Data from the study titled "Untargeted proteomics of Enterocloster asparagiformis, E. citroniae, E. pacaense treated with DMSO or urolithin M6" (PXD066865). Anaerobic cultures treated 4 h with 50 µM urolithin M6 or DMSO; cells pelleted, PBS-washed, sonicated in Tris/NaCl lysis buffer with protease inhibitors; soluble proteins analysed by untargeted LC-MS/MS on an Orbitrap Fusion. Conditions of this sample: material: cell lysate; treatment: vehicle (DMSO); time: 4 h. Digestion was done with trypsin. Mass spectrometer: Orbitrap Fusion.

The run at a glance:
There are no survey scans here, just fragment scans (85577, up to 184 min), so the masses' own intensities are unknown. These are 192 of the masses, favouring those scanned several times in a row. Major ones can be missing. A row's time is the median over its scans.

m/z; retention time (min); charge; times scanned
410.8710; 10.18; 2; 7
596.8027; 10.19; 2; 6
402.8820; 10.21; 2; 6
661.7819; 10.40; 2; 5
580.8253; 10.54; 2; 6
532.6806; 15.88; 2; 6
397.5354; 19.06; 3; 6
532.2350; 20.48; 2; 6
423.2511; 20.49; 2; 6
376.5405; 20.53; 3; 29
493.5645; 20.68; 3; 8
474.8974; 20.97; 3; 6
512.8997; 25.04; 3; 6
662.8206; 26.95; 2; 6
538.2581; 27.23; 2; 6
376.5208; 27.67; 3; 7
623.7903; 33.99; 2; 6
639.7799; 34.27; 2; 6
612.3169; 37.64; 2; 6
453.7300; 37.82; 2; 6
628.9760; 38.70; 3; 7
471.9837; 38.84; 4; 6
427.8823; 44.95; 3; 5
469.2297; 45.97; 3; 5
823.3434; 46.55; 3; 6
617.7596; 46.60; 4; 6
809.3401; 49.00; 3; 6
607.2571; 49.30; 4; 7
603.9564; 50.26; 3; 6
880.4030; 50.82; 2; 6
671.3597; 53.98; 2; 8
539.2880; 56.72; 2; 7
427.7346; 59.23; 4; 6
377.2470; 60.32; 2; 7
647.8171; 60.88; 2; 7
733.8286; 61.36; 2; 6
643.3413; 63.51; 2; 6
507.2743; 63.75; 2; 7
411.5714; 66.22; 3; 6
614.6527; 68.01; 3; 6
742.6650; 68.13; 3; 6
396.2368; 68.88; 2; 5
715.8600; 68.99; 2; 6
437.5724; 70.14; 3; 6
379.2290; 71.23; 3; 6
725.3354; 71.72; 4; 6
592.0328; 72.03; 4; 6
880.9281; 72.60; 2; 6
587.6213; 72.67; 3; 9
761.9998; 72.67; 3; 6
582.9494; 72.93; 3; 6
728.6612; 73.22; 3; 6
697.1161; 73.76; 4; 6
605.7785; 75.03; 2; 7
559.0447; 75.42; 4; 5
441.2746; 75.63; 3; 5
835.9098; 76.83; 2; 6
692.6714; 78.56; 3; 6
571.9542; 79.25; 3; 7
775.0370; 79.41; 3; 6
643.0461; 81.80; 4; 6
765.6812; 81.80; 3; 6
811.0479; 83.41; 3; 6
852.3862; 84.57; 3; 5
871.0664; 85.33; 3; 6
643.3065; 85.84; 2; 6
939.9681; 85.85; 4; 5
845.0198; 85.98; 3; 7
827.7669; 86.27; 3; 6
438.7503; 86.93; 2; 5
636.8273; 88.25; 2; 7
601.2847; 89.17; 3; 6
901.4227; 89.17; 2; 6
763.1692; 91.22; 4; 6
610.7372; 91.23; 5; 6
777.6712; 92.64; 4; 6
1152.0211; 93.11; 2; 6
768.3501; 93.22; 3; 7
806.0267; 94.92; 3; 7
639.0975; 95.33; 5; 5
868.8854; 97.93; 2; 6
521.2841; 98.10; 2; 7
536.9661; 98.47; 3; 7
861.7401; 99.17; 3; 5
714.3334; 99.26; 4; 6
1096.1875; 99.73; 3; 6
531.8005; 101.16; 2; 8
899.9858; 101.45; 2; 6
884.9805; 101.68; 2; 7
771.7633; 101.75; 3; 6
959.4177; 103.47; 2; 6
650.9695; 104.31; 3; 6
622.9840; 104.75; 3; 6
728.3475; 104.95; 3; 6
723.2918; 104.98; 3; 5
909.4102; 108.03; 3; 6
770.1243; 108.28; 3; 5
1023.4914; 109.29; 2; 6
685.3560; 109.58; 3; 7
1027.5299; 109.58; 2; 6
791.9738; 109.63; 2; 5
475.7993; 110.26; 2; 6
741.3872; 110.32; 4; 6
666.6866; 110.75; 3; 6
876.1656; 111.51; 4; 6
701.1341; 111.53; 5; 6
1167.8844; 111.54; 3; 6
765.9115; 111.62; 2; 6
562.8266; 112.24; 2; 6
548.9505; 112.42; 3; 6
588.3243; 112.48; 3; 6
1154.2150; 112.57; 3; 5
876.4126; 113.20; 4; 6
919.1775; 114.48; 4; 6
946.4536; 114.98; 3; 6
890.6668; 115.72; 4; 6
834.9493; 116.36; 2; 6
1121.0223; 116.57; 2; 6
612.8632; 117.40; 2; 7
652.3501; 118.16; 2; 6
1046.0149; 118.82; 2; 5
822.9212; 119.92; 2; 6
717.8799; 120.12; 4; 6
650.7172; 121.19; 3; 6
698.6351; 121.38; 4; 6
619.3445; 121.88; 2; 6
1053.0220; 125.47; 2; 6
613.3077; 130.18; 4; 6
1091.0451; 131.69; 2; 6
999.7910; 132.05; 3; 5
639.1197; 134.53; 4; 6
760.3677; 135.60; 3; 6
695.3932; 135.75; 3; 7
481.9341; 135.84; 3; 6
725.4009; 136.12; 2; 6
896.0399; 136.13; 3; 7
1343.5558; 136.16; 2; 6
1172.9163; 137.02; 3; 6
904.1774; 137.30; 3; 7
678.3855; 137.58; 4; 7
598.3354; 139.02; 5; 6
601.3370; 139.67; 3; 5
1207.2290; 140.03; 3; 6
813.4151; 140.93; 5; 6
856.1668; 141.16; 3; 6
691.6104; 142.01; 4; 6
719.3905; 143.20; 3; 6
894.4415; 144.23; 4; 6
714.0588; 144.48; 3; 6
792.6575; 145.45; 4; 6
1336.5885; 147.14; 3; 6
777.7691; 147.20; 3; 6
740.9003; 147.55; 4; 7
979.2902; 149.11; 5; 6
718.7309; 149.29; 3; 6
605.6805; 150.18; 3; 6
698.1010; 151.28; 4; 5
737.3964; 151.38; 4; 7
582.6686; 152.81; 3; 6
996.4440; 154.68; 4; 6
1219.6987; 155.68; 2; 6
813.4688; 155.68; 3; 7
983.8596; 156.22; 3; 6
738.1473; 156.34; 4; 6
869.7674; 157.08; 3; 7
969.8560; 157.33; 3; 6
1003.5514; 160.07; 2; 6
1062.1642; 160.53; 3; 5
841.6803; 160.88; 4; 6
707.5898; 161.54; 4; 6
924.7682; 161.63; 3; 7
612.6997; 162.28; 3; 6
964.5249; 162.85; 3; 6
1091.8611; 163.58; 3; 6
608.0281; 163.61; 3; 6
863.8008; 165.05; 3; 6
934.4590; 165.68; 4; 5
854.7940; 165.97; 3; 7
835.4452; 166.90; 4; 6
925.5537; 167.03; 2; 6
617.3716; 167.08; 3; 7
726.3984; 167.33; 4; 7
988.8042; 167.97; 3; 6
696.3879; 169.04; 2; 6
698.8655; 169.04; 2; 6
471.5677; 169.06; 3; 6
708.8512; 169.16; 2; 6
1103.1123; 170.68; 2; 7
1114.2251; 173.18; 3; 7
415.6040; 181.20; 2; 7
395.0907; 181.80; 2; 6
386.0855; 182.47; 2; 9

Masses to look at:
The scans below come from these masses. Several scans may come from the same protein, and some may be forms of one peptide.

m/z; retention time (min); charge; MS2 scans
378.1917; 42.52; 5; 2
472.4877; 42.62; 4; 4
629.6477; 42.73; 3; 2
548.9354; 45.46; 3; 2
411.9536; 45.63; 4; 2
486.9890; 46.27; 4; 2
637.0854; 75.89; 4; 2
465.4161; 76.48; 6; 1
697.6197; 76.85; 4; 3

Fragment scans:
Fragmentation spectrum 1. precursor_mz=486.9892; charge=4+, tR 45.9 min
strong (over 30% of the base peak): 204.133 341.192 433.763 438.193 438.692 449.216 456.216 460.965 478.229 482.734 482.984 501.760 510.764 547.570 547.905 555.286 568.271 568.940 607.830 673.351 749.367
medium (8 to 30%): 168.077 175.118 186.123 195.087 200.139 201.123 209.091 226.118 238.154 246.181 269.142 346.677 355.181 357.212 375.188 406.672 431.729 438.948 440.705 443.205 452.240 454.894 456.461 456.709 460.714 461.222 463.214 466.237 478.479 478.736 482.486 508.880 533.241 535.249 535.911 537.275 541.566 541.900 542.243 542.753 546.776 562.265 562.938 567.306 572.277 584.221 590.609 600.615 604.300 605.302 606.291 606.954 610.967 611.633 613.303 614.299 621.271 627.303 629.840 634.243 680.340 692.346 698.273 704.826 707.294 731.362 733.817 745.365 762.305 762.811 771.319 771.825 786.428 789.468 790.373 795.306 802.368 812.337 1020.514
Peak assignments: nothing assigned
Assignment: no peptide assigned

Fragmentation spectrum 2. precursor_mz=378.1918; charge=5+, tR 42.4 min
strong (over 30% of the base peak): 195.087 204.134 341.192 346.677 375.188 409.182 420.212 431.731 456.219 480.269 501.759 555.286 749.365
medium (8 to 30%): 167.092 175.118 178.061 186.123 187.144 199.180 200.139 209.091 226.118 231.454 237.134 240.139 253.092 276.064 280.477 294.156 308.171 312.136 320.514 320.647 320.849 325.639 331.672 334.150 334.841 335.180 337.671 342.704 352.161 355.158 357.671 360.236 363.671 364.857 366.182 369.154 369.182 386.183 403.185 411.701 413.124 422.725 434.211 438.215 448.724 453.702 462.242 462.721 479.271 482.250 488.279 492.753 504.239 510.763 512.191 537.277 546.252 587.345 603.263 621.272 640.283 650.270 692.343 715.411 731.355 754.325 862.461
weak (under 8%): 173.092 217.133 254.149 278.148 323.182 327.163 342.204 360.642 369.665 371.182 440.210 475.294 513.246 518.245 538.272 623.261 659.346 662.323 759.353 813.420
Peak assignments: [(167.09, "int(GH-CO)"), (186.12, "y2-H2O"), (195.09, "int(GH)"), (204.13, "y2"), (226.12, "b2-NH3"), (231.45, "y6(3+)"), (237.13, "int(VH)"), (240.14, "b4(2+)"), (253.09, "int(DH)"), (276.06, "int(C[+58.0055]N)"), (278.15, "y5(2+)"), (294.16, "int(GHV)"), (308.17, "int(IGH)"), (312.14, "b5-NH3(2+)"), (320.65, "b5(2+)"), (323.18, "y3-H2O"), (337.67, "y6-H2O(2+)"), (341.19, "y3"), (346.68, "y6(2+)"), (352.16, "int(HVD)"), (366.18, "y7-H2O(2+)"), (369.15, "b6-NH3(2+)"), (375.19, "y7(2+)"), (409.18, "int(GHVD)"), (413.12, "int(HC[+58.0055]N)"), (422.73, "y8-H2O(2+)"), (431.73, "y8(2+)"), (434.21, "b7(2+)"), (438.22, "y4-H2O"), (456.22, "y4"), (462.24, "b4-NH3"), (462.72, "b8(2+)"), (479.27, "b4"), (482.25, "y9(2+)"), (501.76, "y10-H2O(2+)"), (504.24, "b9-H2O(2+)"), (510.76, "y10(2+)"), (512.19, "int(VHC[+58.0055]N)"), (513.25, "b9(2+)"), (537.28, "y5-H2O"), (555.29, "y5"), (623.26, "b5-NH3"), (640.28, "b5"), (692.34, "y6"), (731.36, "y7-H2O"), (749.37, "y7"), (754.33, "b6"), (862.46, "y8")]
Assignment: NKVHC[+58.0055]NIGTIGHVDHGK (0.90)

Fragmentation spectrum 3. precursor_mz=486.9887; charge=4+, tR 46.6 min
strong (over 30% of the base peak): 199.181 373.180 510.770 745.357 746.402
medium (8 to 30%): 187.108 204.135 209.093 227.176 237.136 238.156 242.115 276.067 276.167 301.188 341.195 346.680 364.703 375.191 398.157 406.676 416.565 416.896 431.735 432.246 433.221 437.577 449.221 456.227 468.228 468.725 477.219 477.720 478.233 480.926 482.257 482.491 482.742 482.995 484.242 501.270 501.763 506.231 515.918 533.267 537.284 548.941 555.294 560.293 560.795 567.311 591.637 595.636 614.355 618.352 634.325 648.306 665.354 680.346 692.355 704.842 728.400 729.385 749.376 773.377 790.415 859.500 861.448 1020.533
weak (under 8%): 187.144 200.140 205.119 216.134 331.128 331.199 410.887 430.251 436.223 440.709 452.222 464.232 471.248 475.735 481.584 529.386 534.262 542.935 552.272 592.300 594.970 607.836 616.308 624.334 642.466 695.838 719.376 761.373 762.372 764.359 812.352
Peak assignments: [(187.11, "y2-NH3"), (204.14, "y2"), (341.20, "y3"), (346.68, "y6(2+)"), (375.19, "y7(2+)"), (398.16, "b6-NH3(2+)"), (406.68, "b6(2+)"), (431.74, "y8(2+)"), (456.23, "y4"), (482.26, "y9(2+)"), (482.49, "parent-H2O(4+)"), (482.74, "parent-NH3(4+)"), (483.00, "parent-NH3(4+) iso1"), (501.76, "y10-H2O(2+)"), (510.77, "y10(2+)"), (515.92, "y14(3+)"), (537.28, "b4"), (548.94, "y15(3+)"), (555.29, "y5"), (567.31, "y11(2+)"), (624.33, "y12(2+)"), (692.36, "y6"), (695.84, "b12(2+)"), (704.84, "y13(2+)"), (749.38, "y7"), (773.38, "y14(2+)"), (1020.53, "y10")]
Assignment: NK[+58.0055]VHC[+58.0055]NIGTIGHVDHGK (0.40); alternatively other (0.60)

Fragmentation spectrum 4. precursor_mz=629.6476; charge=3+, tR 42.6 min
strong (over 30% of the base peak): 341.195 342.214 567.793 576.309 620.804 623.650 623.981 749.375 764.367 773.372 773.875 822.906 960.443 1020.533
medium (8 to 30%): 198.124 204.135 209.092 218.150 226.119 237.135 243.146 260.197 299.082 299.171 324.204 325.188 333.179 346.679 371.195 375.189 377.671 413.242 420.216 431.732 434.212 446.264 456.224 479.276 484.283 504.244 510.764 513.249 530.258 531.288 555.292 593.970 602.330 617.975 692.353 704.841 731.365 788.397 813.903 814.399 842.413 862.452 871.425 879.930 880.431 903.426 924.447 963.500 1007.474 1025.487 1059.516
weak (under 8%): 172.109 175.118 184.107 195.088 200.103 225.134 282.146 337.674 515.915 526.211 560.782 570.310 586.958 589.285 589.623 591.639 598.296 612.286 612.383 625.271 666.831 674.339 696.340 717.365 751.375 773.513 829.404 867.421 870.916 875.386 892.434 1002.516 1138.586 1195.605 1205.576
The same neutral mass as scan 2, in a different charge state and at about the same time. Shared peaks include scan 2's y5, y6, y6(2+), y7, y7(2+), y8, y8(2+) and y10(2+).
Peak assignments: [(195.09, "int(GH)"), (204.14, "y2"), (225.13, "b2-H2O"), (226.12, "b2-NH3"), (237.14, "int(VH)"), (243.15, "b2"), (299.08, "int(HC[+58.0055])"), (324.20, "b3-H2O"), (325.19, "b3-NH3"), (337.67, "y6-H2O(2+)"), (341.20, "y3"), (342.21, "b3"), (346.68, "y6(2+)"), (375.19, "y7(2+)"), (377.67, "b6(2+)"), (431.73, "y8(2+)"), (434.21, "b7(2+)"), (456.22, "y4"), (479.28, "b4"), (504.24, "b9-H2O(2+)"), (510.76, "y10(2+)"), (513.25, "b9(2+)"), (515.92, "y14(3+)"), (526.21, "int(HC[+58.0055]NI)"), (555.29, "y5"), (560.78, "b10-H2O(2+)"), (589.29, "b11-H2O(2+)"), (591.64, "y16(3+)"), (598.30, "b11(2+)"), (623.65, "parent-H2O(3+)"), (623.98, "parent-NH3(3+)"), (666.83, "b12(2+)"), (674.34, "y6-H2O"), (692.35, "y6"), (704.84, "y13(2+)"), (731.37, "y7-H2O"), (749.38, "y7"), (764.37, "y14-H2O(2+)"), (773.37, "y14(2+)"), (773.88, "b14(2+)"), (813.90, "y15-H2O(2+)"), (814.40, "y15-NH3(2+)"), (822.91, "y15(2+)"), (842.41, "b15(2+)"), (862.45, "y8"), (867.42, "b7"), (870.92, "b16(2+)"), (871.43, "b16(2+) iso1"), (924.45, "b8"), (963.50, "y9"), (1002.52, "y10-H2O"), (1007.47, "b9-H2O"), (1020.53, "y10"), (1025.49, "b9"), (1138.59, "b10"), (1195.61, "b11")]
Assignment: NKVHC[+58.0055]NIGTIGHVDHGK (0.90)
Apparently also in the isolation window: QAVGDGEAEVQR (2+, m/z 629.80): y1 175.12, b2 200.10, b3 299.17, y4 531.29, y5 602.33, y7 788.40, y8 903.43, y9 960.44, y10 1059.52

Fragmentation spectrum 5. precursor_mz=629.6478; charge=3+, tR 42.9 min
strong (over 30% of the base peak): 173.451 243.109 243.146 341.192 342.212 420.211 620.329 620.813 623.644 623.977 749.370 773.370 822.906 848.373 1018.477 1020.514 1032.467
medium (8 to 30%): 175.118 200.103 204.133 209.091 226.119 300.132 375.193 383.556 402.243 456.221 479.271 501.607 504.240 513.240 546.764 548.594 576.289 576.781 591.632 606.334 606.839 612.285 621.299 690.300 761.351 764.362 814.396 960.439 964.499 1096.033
Same precursor as scan 4 and at about the same time. Recurring here: that scan's y3, y4, y7, y7(2+), y10, y14(2+), y15(2+) and y16(3+).
Peak assignments: [(204.13, "y2"), (226.12, "b2-NH3"), (243.15, "b2"), (341.19, "y3"), (342.21, "b3"), (375.19, "y7(2+)"), (456.22, "y4"), (479.27, "b4"), (504.24, "b9-H2O(2+)"), (513.24, "b9(2+)"), (591.63, "y16(3+)"), (623.64, "parent-H2O(3+)"), (623.98, "parent-NH3(3+)"), (749.37, "y7"), (764.36, "y14-H2O(2+)"), (773.37, "y14(2+)"), (814.40, "y15-NH3(2+)"), (822.91, "y15(2+)"), (1020.51, "y10")]
Assignment: NKVHC[+58.0055]NIGTIGHVDHGK (0.90)

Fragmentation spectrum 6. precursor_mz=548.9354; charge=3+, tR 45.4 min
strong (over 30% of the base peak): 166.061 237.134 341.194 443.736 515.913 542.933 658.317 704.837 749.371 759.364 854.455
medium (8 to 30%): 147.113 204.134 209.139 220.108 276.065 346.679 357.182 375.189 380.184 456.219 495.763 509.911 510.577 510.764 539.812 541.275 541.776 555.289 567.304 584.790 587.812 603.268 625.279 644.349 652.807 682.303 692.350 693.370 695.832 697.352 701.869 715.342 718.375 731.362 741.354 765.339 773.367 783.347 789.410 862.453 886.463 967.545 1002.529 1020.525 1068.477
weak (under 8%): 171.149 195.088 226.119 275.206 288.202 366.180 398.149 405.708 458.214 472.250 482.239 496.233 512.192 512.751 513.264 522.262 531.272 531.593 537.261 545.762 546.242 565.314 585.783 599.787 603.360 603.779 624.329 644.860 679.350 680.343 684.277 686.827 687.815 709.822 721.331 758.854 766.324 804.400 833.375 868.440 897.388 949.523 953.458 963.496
Against scan 4, the neutral mass is about 242.14 Da lighter. Shared peaks include scan 4's y7(2+), y8, y9, y10, y10(2+), y13(2+), y14(2+) and y14(3+). Moved by the same mass: that scan's b4 to 237.13 (b2 here), b7 to 625.28 (b5 here), b8 to 682.30 (b6 here), b9 to 783.35 (b7 here), b11 to 953.46 (b9 here).
Peak assignments: [(147.11, "y1"), (195.09, "int(GH)"), (204.13, "y2"), (209.14, "a2"), (237.13, "b2"), (276.07, "int(C[+58.0055]N)"), (341.19, "y3"), (346.68, "y6(2+)"), (366.18, "y7-H2O(2+)"), (375.19, "y7(2+)"), (398.15, "b3"), (456.22, "y4"), (510.76, "y10(2+)"), (512.19, "b4"), (515.91, "y14(3+)"), (542.93, "parent-H2O(3+)"), (545.76, "b10(2+)"), (555.29, "y5"), (567.30, "y11(2+)"), (624.33, "y12(2+)"), (625.28, "b5"), (652.81, "b12(2+)"), (682.30, "b6"), (692.35, "y6"), (695.83, "y13-H2O(2+)"), (704.84, "y13(2+)"), (721.33, "b13(2+)"), (731.36, "y7-H2O"), (749.37, "y7"), (765.34, "b7-H2O"), (766.32, "b7-NH3"), (773.37, "y14(2+)"), (783.35, "b7"), (862.45, "y8"), (953.46, "b9"), (963.50, "y9"), (1020.53, "y10")]
Assignment: VHC[+58.0055]NIGTIGHVDHGK (0.90)

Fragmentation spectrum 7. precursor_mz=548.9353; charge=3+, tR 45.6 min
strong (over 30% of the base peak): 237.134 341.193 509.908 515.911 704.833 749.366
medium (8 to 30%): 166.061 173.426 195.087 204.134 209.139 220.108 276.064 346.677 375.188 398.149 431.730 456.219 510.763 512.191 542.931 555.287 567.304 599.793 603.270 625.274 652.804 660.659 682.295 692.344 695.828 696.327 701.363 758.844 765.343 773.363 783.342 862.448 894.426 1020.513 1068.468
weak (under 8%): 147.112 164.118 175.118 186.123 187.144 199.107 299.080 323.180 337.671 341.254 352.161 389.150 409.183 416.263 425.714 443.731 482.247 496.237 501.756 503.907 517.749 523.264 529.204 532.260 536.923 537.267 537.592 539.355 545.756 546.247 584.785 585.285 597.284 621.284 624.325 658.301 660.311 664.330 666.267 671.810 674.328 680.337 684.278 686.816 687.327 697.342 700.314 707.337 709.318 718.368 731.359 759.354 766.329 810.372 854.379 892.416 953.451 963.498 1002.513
The same precursor as scan 6 and at about the same time. The peaks in common include that scan's y9, y10, y10(2+), y11(2+), y12(2+), y13(2+), y14(2+) and y14(3+).
Peak assignments: [(147.11, "y1"), (186.12, "y2-H2O"), (195.09, "int(GH)"), (204.13, "y2"), (209.14, "a2"), (237.13, "b2"), (276.06, "int(C[+58.0055]N)"), (299.08, "int(HC[+58.0055])"), (323.18, "y3-H2O"), (337.67, "y6-H2O(2+)"), (341.19, "y3"), (346.68, "y6(2+)"), (352.16, "int(HVD)"), (375.19, "y7(2+)"), (389.15, "int(C[+58.0055]NI)"), (398.15, "b3"), (409.18, "int(GHVD)"), (431.73, "y8(2+)"), (456.22, "y4"), (482.25, "y9(2+)"), (501.76, "y10-H2O(2+)"), (510.76, "y10(2+)"), (512.19, "b4"), (515.91, "y14(3+)"), (542.93, "parent-H2O(3+)"), (545.76, "b10(2+)"), (555.29, "y5"), (567.30, "y11(2+)"), (597.28, "a5"), (624.33, "y12(2+)"), (625.27, "b5"), (652.80, "b12(2+)"), (674.33, "y6-H2O"), (682.30, "b6"), (692.34, "y6"), (695.83, "y13-H2O(2+)"), (696.33, "y13-NH3(2+)"), (704.83, "y13(2+)"), (731.36, "y7-H2O"), (749.37, "y7"), (773.36, "y14(2+)"), (783.34, "b7"), (862.45, "y8"), (953.45, "b9"), (963.50, "y9"), (1002.51, "y10-H2O"), (1020.51, "y10")]
Assignment: VHC[+58.0055]NIGTIGHVDHGK (0.90)

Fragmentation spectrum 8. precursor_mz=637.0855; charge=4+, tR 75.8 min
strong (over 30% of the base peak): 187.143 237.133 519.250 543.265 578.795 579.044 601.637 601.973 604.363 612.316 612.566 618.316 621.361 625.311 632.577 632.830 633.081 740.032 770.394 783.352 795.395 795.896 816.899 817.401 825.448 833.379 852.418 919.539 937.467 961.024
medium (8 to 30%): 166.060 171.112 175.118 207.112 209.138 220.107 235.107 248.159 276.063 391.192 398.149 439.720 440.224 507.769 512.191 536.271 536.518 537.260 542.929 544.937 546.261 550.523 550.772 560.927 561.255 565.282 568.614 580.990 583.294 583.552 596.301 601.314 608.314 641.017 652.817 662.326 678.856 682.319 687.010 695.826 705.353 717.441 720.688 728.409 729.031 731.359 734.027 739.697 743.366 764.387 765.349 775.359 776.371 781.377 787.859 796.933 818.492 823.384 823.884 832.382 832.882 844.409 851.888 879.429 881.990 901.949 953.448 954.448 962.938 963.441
Against scan 6, this peptide measures about 900.53 Da heavier. The peaks in common include scan 6's b2, b3, b4, b7 and b9. Shifted by that mass, divided by the ion's charge: scan 6's y6(2+) to 796.93 (y15(2+) here), y7(2+) to 825.45 (y16(2+) here), y10(2+) to 961.02 (y19(2+) here).
Peak assignments: [(209.14, "a2"), (237.13, "b2"), (248.16, "y2"), (398.15, "b3"), (512.19, "b4"), (542.93, "b15(3+)"), (543.27, "b15(3+) iso1"), (604.36, "y6"), (612.32, "y23(4+)"), (612.57, "y23(4+) iso1"), (621.36, "y12(2+)"), (632.58, "parent-H2O(4+)"), (632.83, "parent-NH3(4+)"), (633.08, "parent-NH3(4+) iso1"), (641.02, "y19(3+)"), (705.35, "b20(3+)"), (717.44, "y7"), (728.41, "y14(2+)"), (729.03, "b21(3+)"), (770.39, "y22(3+)"), (783.35, "b7"), (796.93, "y15(2+)"), (818.49, "y8"), (825.45, "y16(2+)"), (881.99, "y17(2+)"), (919.54, "y9"), (953.45, "b9"), (954.45, "b9 iso1"), (961.02, "y19(2+)")]
Assignment: VHC[+58.0055]NIGTIGHVDHGKTTLTAAITK (0.90)

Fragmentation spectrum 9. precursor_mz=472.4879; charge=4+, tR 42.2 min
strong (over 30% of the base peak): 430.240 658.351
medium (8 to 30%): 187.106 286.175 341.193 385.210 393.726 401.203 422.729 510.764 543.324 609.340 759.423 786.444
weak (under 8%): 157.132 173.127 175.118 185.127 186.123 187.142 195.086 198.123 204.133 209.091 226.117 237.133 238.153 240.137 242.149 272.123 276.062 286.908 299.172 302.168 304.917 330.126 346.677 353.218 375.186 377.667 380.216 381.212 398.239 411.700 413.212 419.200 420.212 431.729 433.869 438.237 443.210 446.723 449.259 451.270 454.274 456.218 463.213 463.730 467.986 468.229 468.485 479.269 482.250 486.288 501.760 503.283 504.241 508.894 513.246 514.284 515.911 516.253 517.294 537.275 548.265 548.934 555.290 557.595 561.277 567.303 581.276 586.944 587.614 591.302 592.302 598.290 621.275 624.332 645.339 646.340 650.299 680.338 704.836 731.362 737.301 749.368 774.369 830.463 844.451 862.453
Same neutral mass as scan 2, at another charge and at about the same time. The peaks in common include scan 2's y5, y6(2+), y7, y7(2+), y8, y8(2+), y9(2+) and y10(2+).
Peak assignments: [(186.12, "y2-H2O"), (187.11, "y2-NH3"), (204.13, "y2"), (226.12, "b2-NH3"), (240.14, "b4(2+)"), (341.19, "y3"), (346.68, "y6(2+)"), (375.19, "y7(2+)"), (377.67, "b6(2+)"), (422.73, "y8-H2O(2+)"), (431.73, "y8(2+)"), (456.22, "y4"), (467.99, "parent-H2O(4+)"), (468.23, "parent-NH3(4+)"), (468.49, "parent-NH3(4+) iso1"), (479.27, "b4"), (482.25, "y9(2+)"), (501.76, "y10-H2O(2+)"), (504.24, "b9-H2O(2+)"), (510.76, "y10(2+)"), (513.25, "b9(2+)"), (515.91, "y14(3+)"), (516.25, "b14(3+)"), (537.28, "y5-H2O"), (548.93, "y15(3+)"), (555.29, "y5"), (561.28, "b10-NH3(2+)"), (567.30, "y11(2+)"), (598.29, "b11(2+)"), (624.33, "y12(2+)"), (704.84, "y13(2+)"), (731.36, "y7-H2O"), (737.30, "b6-NH3"), (749.37, "y7"), (844.45, "y8-H2O"), (862.45, "y8")]
Assignment: NKVHC[+58.0055]NIGTIGHVDHGK (0.90)

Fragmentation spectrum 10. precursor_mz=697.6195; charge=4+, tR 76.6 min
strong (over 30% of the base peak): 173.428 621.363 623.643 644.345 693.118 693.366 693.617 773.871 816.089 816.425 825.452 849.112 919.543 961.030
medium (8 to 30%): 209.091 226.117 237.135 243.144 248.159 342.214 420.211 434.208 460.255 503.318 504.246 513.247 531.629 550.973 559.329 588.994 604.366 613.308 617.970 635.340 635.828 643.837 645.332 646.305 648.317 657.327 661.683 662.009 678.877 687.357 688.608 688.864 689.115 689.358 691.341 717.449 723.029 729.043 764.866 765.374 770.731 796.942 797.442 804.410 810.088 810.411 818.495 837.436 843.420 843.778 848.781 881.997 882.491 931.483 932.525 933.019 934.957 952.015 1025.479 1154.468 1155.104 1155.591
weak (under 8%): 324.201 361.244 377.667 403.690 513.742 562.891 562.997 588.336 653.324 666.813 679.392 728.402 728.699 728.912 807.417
Relative to scan 8, this peptide measures about 242.14 Da heavier. Shared peaks include that scan's y8, y9, y12(2+), y14(2+), y15(2+), y16(2+), y17(2+) and y19(2+). Shifted by that mass, divided by the ion's charge: that scan's b7 to 1025.48 (b9 here), b15(3+) to 623.64 (b17(3+) here).
Peak assignments: [(226.12, "b2-NH3"), (237.14, "int(VH)"), (243.14, "b2"), (248.16, "y2"), (324.20, "b3-H2O"), (342.21, "b3"), (361.24, "y3"), (377.67, "b6(2+)"), (434.21, "b7(2+)"), (503.32, "y5"), (504.25, "b9-H2O(2+)"), (513.25, "b9(2+)"), (531.63, "y15(3+)"), (588.34, "y17(3+)"), (604.37, "y6"), (621.36, "y12(2+)"), (623.64, "b17(3+)"), (657.33, "b18(3+)"), (678.88, "y13(2+)"), (693.12, "parent-H2O(4+)"), (693.37, "parent-NH3(4+)"), (693.62, "parent-NH3(4+) iso1"), (717.45, "y7"), (728.40, "y14(2+)"), (728.70, "b20(3+)"), (764.87, "b14-H2O(2+)"), (765.37, "b14-H2O(2+) iso1"), (773.87, "b14(2+)"), (796.94, "y15(2+)"), (797.44, "y15(2+) iso1"), (816.09, "y23(3+)"), (816.43, "y23(3+) iso1"), (818.50, "y8"), (825.45, "y16(2+)"), (849.11, "y24(3+)"), (882.00, "y17(2+)"), (882.49, "y17(2+) iso1"), (919.54, "y9"), (932.53, "y18(2+)"), (933.02, "y18(2+) iso1"), (934.96, "b17(2+)"), (952.02, "y19-H2O(2+)"), (961.03, "y19(2+)"), (1025.48, "b9"), (1155.10, "y22(2+)")]
Assignment: NKVHC[+58.0055]NIGTIGHVDHGKTTLTAAITK (0.90)

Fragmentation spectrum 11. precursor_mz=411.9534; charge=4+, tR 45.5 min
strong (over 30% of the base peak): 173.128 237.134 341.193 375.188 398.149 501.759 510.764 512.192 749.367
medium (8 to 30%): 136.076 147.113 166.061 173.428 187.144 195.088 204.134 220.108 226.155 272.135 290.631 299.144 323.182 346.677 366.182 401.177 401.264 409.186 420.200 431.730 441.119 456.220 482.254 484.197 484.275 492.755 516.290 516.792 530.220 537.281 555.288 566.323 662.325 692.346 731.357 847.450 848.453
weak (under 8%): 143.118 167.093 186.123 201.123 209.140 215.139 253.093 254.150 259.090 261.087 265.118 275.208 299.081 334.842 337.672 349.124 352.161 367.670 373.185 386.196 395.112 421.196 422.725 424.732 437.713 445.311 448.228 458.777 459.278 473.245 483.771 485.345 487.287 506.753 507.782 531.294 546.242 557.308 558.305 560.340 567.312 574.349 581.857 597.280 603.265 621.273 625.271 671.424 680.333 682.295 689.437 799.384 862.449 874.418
Same neutral mass as scan 6, at another charge and at about the same time. The peaks in common include that scan's y5, y6, y6(2+), y7, y7(2+), y8, y10(2+) and y11(2+).
Peak assignments: [(147.11, "y1"), (167.09, "int(GH-CO)"), (186.12, "y2-H2O"), (187.14, "int(TI-CO)"), (195.09, "int(GH)"), (204.13, "y2"), (209.14, "a2"), (215.14, "int(TI)"), (237.13, "b2"), (253.09, "int(DH)"), (299.08, "int(HC[+58.0055])"), (323.18, "y3-H2O"), (337.67, "y6-H2O(2+)"), (341.19, "y3"), (346.68, "y6(2+)"), (352.16, "int(HVD)"), (366.18, "y7-H2O(2+)"), (375.19, "y7(2+)"), (398.15, "b3"), (409.19, "int(GHVD)"), (422.73, "y8-H2O(2+)"), (431.73, "y8(2+)"), (456.22, "y4"), (473.25, "y9-H2O(2+)"), (482.25, "y9(2+)"), (484.20, "a4"), (501.76, "y10-H2O(2+)"), (510.76, "y10(2+)"), (512.19, "b4"), (537.28, "y5-H2O"), (555.29, "y5"), (558.31, "y11-H2O(2+)"), (567.31, "y11(2+)"), (597.28, "a5"), (625.27, "b5"), (682.30, "b6"), (692.35, "y6"), (731.36, "y7-H2O"), (749.37, "y7"), (862.45, "y8")]
Assignment: VHC[+58.0055]NIGTIGHVDHGK (0.90)

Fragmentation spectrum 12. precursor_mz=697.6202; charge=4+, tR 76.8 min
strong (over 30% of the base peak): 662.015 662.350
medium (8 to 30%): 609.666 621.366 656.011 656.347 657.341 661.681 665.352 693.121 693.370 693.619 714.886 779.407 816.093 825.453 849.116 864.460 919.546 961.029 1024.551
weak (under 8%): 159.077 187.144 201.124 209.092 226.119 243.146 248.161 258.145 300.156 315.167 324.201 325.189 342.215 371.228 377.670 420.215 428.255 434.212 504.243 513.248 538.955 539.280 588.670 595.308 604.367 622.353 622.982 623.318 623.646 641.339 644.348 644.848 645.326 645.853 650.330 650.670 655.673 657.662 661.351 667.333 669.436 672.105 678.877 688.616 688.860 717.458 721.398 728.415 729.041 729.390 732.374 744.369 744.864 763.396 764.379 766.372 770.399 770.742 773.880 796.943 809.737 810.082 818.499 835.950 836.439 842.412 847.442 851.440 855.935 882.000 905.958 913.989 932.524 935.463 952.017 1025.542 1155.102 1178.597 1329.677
Same precursor as scan 10 and at about the same time. Recurring here: that scan's y15(2+), y16(2+), y17(2+), y18(2+), y19(2+), y22(2+), y23(3+) and y24(3+).
Peak assignments: [(226.12, "b2-NH3"), (243.15, "b2"), (248.16, "y2"), (324.20, "b3-H2O"), (325.19, "b3-NH3"), (342.22, "b3"), (377.67, "b6(2+)"), (434.21, "b7(2+)"), (504.24, "b9-H2O(2+)"), (513.25, "b9(2+)"), (604.37, "y6"), (621.37, "y12(2+)"), (623.65, "b17(3+)"), (678.88, "y13(2+)"), (693.12, "parent-H2O(4+)"), (693.37, "parent-NH3(4+)"), (693.62, "parent-NH3(4+) iso1"), (717.46, "y7"), (728.42, "y14(2+)"), (770.40, "y22(3+)"), (773.88, "b14(2+)"), (796.94, "y15(2+)"), (809.74, "b23(3+)"), (816.09, "y23(3+)"), (818.50, "y8"), (825.45, "y16(2+)"), (842.41, "b15(2+)"), (847.44, "b24(3+)"), (849.12, "y24(3+)"), (882.00, "y17(2+)"), (919.55, "y9"), (932.52, "y18(2+)"), (952.02, "y19-H2O(2+)"), (961.03, "y19(2+)"), (1155.10, "y22(2+)"), (1178.60, "b22(2+)")]
Assignment: NKVHC[+58.0055]NIGTIGHVDHGKTTLTAAITK (0.90)

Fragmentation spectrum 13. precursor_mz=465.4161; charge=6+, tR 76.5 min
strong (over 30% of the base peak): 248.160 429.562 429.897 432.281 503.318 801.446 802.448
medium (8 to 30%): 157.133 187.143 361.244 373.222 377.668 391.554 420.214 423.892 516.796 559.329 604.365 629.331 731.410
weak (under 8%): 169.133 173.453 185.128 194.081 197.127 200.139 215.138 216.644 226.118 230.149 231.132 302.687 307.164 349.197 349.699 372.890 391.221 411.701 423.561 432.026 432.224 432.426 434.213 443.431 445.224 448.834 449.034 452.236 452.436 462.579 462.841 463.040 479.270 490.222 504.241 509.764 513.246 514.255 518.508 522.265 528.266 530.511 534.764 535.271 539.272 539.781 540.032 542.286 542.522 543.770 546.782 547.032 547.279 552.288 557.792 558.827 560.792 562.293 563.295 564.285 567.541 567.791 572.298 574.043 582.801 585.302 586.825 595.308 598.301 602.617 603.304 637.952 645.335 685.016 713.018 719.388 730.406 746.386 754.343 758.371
The same neutral mass as scan 12, in a different charge state and at about the same time. The peaks in common include scan 12's b6(2+), b7(2+), b9(2+), y2 and y6.
Peak assignments: [(216.64, "y4(2+)"), (226.12, "b2-NH3"), (230.15, "y2-H2O"), (231.13, "y2-NH3"), (248.16, "y2"), (302.69, "y6(2+)"), (361.24, "y3"), (377.67, "b6(2+)"), (432.28, "y4"), (434.21, "b7(2+)"), (462.58, "parent-NH3(6+)"), (479.27, "b4"), (503.32, "y5"), (504.24, "b9-H2O(2+)"), (513.25, "b9(2+)"), (598.30, "b11(2+)"), (604.37, "y6")]
Assignment: NKVHC[+58.0055]NIGTIGHVDHGKTTLTAAITK (0.90)

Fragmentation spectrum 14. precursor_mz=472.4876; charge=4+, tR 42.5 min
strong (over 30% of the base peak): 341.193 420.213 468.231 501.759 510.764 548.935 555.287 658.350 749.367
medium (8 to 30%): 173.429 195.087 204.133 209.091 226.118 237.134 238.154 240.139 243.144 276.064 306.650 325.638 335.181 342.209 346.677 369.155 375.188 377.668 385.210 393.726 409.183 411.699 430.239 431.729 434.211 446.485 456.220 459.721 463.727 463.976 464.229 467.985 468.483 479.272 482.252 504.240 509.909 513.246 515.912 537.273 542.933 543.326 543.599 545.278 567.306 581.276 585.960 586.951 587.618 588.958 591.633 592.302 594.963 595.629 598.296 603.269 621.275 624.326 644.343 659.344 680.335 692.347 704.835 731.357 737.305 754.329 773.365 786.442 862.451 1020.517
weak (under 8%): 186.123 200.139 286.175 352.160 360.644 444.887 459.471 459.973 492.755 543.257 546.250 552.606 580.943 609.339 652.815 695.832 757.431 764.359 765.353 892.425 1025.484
Same neutral mass as scan 5, at another charge and at about the same time. Recurring here: scan 5's y2, y3, y4, y7, y7(2+), y10, y14(2+) and y16(3+).
Peak assignments: [(186.12, "y2-H2O"), (195.09, "int(GH)"), (204.13, "y2"), (226.12, "b2-NH3"), (237.13, "int(VH)"), (240.14, "b4(2+)"), (243.14, "b2"), (276.06, "int(C[+58.0055]N)"), (341.19, "y3"), (342.21, "b3"), (346.68, "y6(2+)"), (352.16, "int(HVD)"), (369.16, "b6-NH3(2+)"), (375.19, "y7(2+)"), (377.67, "b6(2+)"), (409.18, "int(GHVD)"), (431.73, "y8(2+)"), (434.21, "b7(2+)"), (444.89, "b12(3+)"), (456.22, "y4"), (467.99, "parent-H2O(4+)"), (468.23, "parent-NH3(4+)"), (468.48, "parent-NH3(4+) iso1"), (479.27, "b4"), (482.25, "y9(2+)"), (501.76, "y10-H2O(2+)"), (504.24, "b9-H2O(2+)"), (510.76, "y10(2+)"), (513.25, "b9(2+)"), (515.91, "y14(3+)"), (537.27, "y5-H2O"), (548.94, "y15(3+)"), (555.29, "y5"), (567.31, "y11(2+)"), (580.94, "b16(3+)"), (581.28, "b16(3+) iso1"), (591.63, "y16(3+)"), (598.30, "b11(2+)"), (624.33, "y12(2+)"), (692.35, "y6"), (695.83, "y13-H2O(2+)"), (704.84, "y13(2+)"), (731.36, "y7-H2O"), (737.31, "b6-NH3"), (749.37, "y7"), (754.33, "b6"), (764.36, "y14-H2O(2+)"), (765.35, "b14-NH3(2+)"), (773.37, "y14(2+)"), (862.45, "y8"), (1020.52, "y10"), (1025.48, "b9")]
Assignment: NKVHC[+58.0055]NIGTIGHVDHGK (0.90)

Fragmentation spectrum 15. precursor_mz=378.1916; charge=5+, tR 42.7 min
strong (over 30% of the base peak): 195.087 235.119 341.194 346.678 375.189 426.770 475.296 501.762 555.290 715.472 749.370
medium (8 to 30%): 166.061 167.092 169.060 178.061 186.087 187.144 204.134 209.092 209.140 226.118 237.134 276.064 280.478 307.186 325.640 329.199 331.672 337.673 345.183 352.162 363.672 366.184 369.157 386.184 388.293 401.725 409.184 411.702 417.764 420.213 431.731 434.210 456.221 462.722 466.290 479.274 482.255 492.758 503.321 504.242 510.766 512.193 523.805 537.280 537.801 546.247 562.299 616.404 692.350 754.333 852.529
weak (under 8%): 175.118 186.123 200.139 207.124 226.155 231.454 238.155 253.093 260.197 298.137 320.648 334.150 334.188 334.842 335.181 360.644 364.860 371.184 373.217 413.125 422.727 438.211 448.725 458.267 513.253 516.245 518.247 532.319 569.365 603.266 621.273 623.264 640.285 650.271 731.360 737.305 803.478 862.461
The same neutral mass as scan 5, in a different charge state and at about the same time. The peaks in common include that scan's b4, y2, y3, y4, y7 and y7(2+).
Peak assignments: [(186.12, "y2-H2O"), (204.13, "y2"), (226.12, "b2-NH3"), (231.45, "y6(3+)"), (320.65, "b5(2+)"), (337.67, "y6-H2O(2+)"), (341.19, "y3"), (346.68, "y6(2+)"), (352.16, "int(HVD)"), (366.18, "y7-H2O(2+)"), (369.16, "b6-NH3(2+)"), (375.19, "y7(2+)"), (409.18, "int(GHVD)"), (413.13, "int(HC[+58.0055]N)"), (422.73, "y8-H2O(2+)"), (431.73, "y8(2+)"), (434.21, "b7(2+)"), (438.21, "y4-H2O"), (456.22, "y4"), (462.72, "b8(2+)"), (479.27, "b4"), (482.26, "y9(2+)"), (501.76, "y10-H2O(2+)"), (504.24, "b9-H2O(2+)"), (510.77, "y10(2+)"), (512.19, "int(VHC[+58.0055]N)"), (537.28, "y5-H2O"), (555.29, "y5"), (623.26, "b5-NH3"), (640.29, "b5"), (692.35, "y6"), (731.36, "y7-H2O"), (737.31, "b6-NH3"), (749.37, "y7"), (754.33, "b6"), (862.46, "y8")]
Assignment: NKVHC[+58.0055]NIGTIGHVDHGK (0.90)
Apparently also in the isolation window: ANPHVLDKIK (3+, m/z 378.89): b2 186.09, y2 260.20, y3 388.29, y4 503.32, y5 616.40, y6 715.47, y7 852.53

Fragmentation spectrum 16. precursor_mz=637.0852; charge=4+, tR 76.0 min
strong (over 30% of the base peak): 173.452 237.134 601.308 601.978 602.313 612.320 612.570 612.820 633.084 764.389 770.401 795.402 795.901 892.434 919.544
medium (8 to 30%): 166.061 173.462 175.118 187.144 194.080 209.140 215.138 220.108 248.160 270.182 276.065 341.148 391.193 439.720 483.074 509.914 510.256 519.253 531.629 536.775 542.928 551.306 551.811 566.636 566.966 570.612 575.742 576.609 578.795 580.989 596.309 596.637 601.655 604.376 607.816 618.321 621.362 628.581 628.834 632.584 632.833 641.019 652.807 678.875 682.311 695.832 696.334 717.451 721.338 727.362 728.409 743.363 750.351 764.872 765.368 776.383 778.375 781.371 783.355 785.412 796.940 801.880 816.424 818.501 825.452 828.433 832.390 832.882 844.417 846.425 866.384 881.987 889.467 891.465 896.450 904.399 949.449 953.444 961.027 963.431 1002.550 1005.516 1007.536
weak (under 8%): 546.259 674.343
The same precursor as scan 8 and at about the same time. Shared peaks include scan 8's y14(2+), y15(2+), y16(2+), y17(2+), y19(2+), y19(3+), y22(3+) and y23(4+).
Peak assignments: [(209.14, "a2"), (237.13, "b2"), (248.16, "y2"), (531.63, "y15(3+)"), (542.93, "b15(3+)"), (576.61, "b16(3+)"), (612.32, "y23(4+)"), (612.57, "y23(4+) iso1"), (612.82, "y23(4+) iso2"), (621.36, "y12(2+)"), (632.58, "parent-H2O(4+)"), (632.83, "parent-NH3(4+)"), (633.08, "parent-NH3(4+) iso1"), (641.02, "y19(3+)"), (652.81, "b12(2+)"), (678.88, "y13(2+)"), (717.45, "y7"), (721.34, "b13(2+)"), (728.41, "y14(2+)"), (770.40, "y22(3+)"), (783.36, "b7"), (796.94, "y15(2+)"), (818.50, "y8"), (825.45, "y16(2+)"), (881.99, "y17(2+)"), (919.54, "y9"), (953.44, "b9"), (961.03, "y19(2+)")]
Assignment: VHC[+58.0055]NIGTIGHVDHGKTTLTAAITK (0.90)

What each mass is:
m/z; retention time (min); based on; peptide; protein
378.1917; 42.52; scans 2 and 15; NKVHC[+58.0055]NIGTIGHVDHGK; tuf
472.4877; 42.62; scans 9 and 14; NKVHC[+58.0055]NIGTIGHVDHGK; tuf
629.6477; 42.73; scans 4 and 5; NKVHC[+58.0055]NIGTIGHVDHGK; tuf
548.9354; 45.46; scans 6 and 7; VHC[+58.0055]NIGTIGHVDHGK; tuf
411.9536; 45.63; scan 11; VHC[+58.0055]NIGTIGHVDHGK; tuf
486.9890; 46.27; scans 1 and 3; NK[+58.0055]VHC[+58.0055]NIGTIGHVDHGK (only a guess); tuf, if the peptide is right
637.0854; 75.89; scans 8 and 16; VHC[+58.0055]NIGTIGHVDHGKTTLTAAITK; tuf
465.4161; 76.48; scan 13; NKVHC[+58.0055]NIGTIGHVDHGKTTLTAAITK; tuf
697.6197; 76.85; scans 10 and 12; NKVHC[+58.0055]NIGTIGHVDHGKTTLTAAITK; tuf

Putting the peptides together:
- Scans 2, 4, 5, 6, 7, 8, 9, 10, 11, 12, 13, 14, 15 and 16: 4 peptides of Elongation factor Tu (tuf, C0D872, [Clostridium] asparagiforme). These scans cover residues 9-34 of its 397 residues. Scan 3 may belong here too.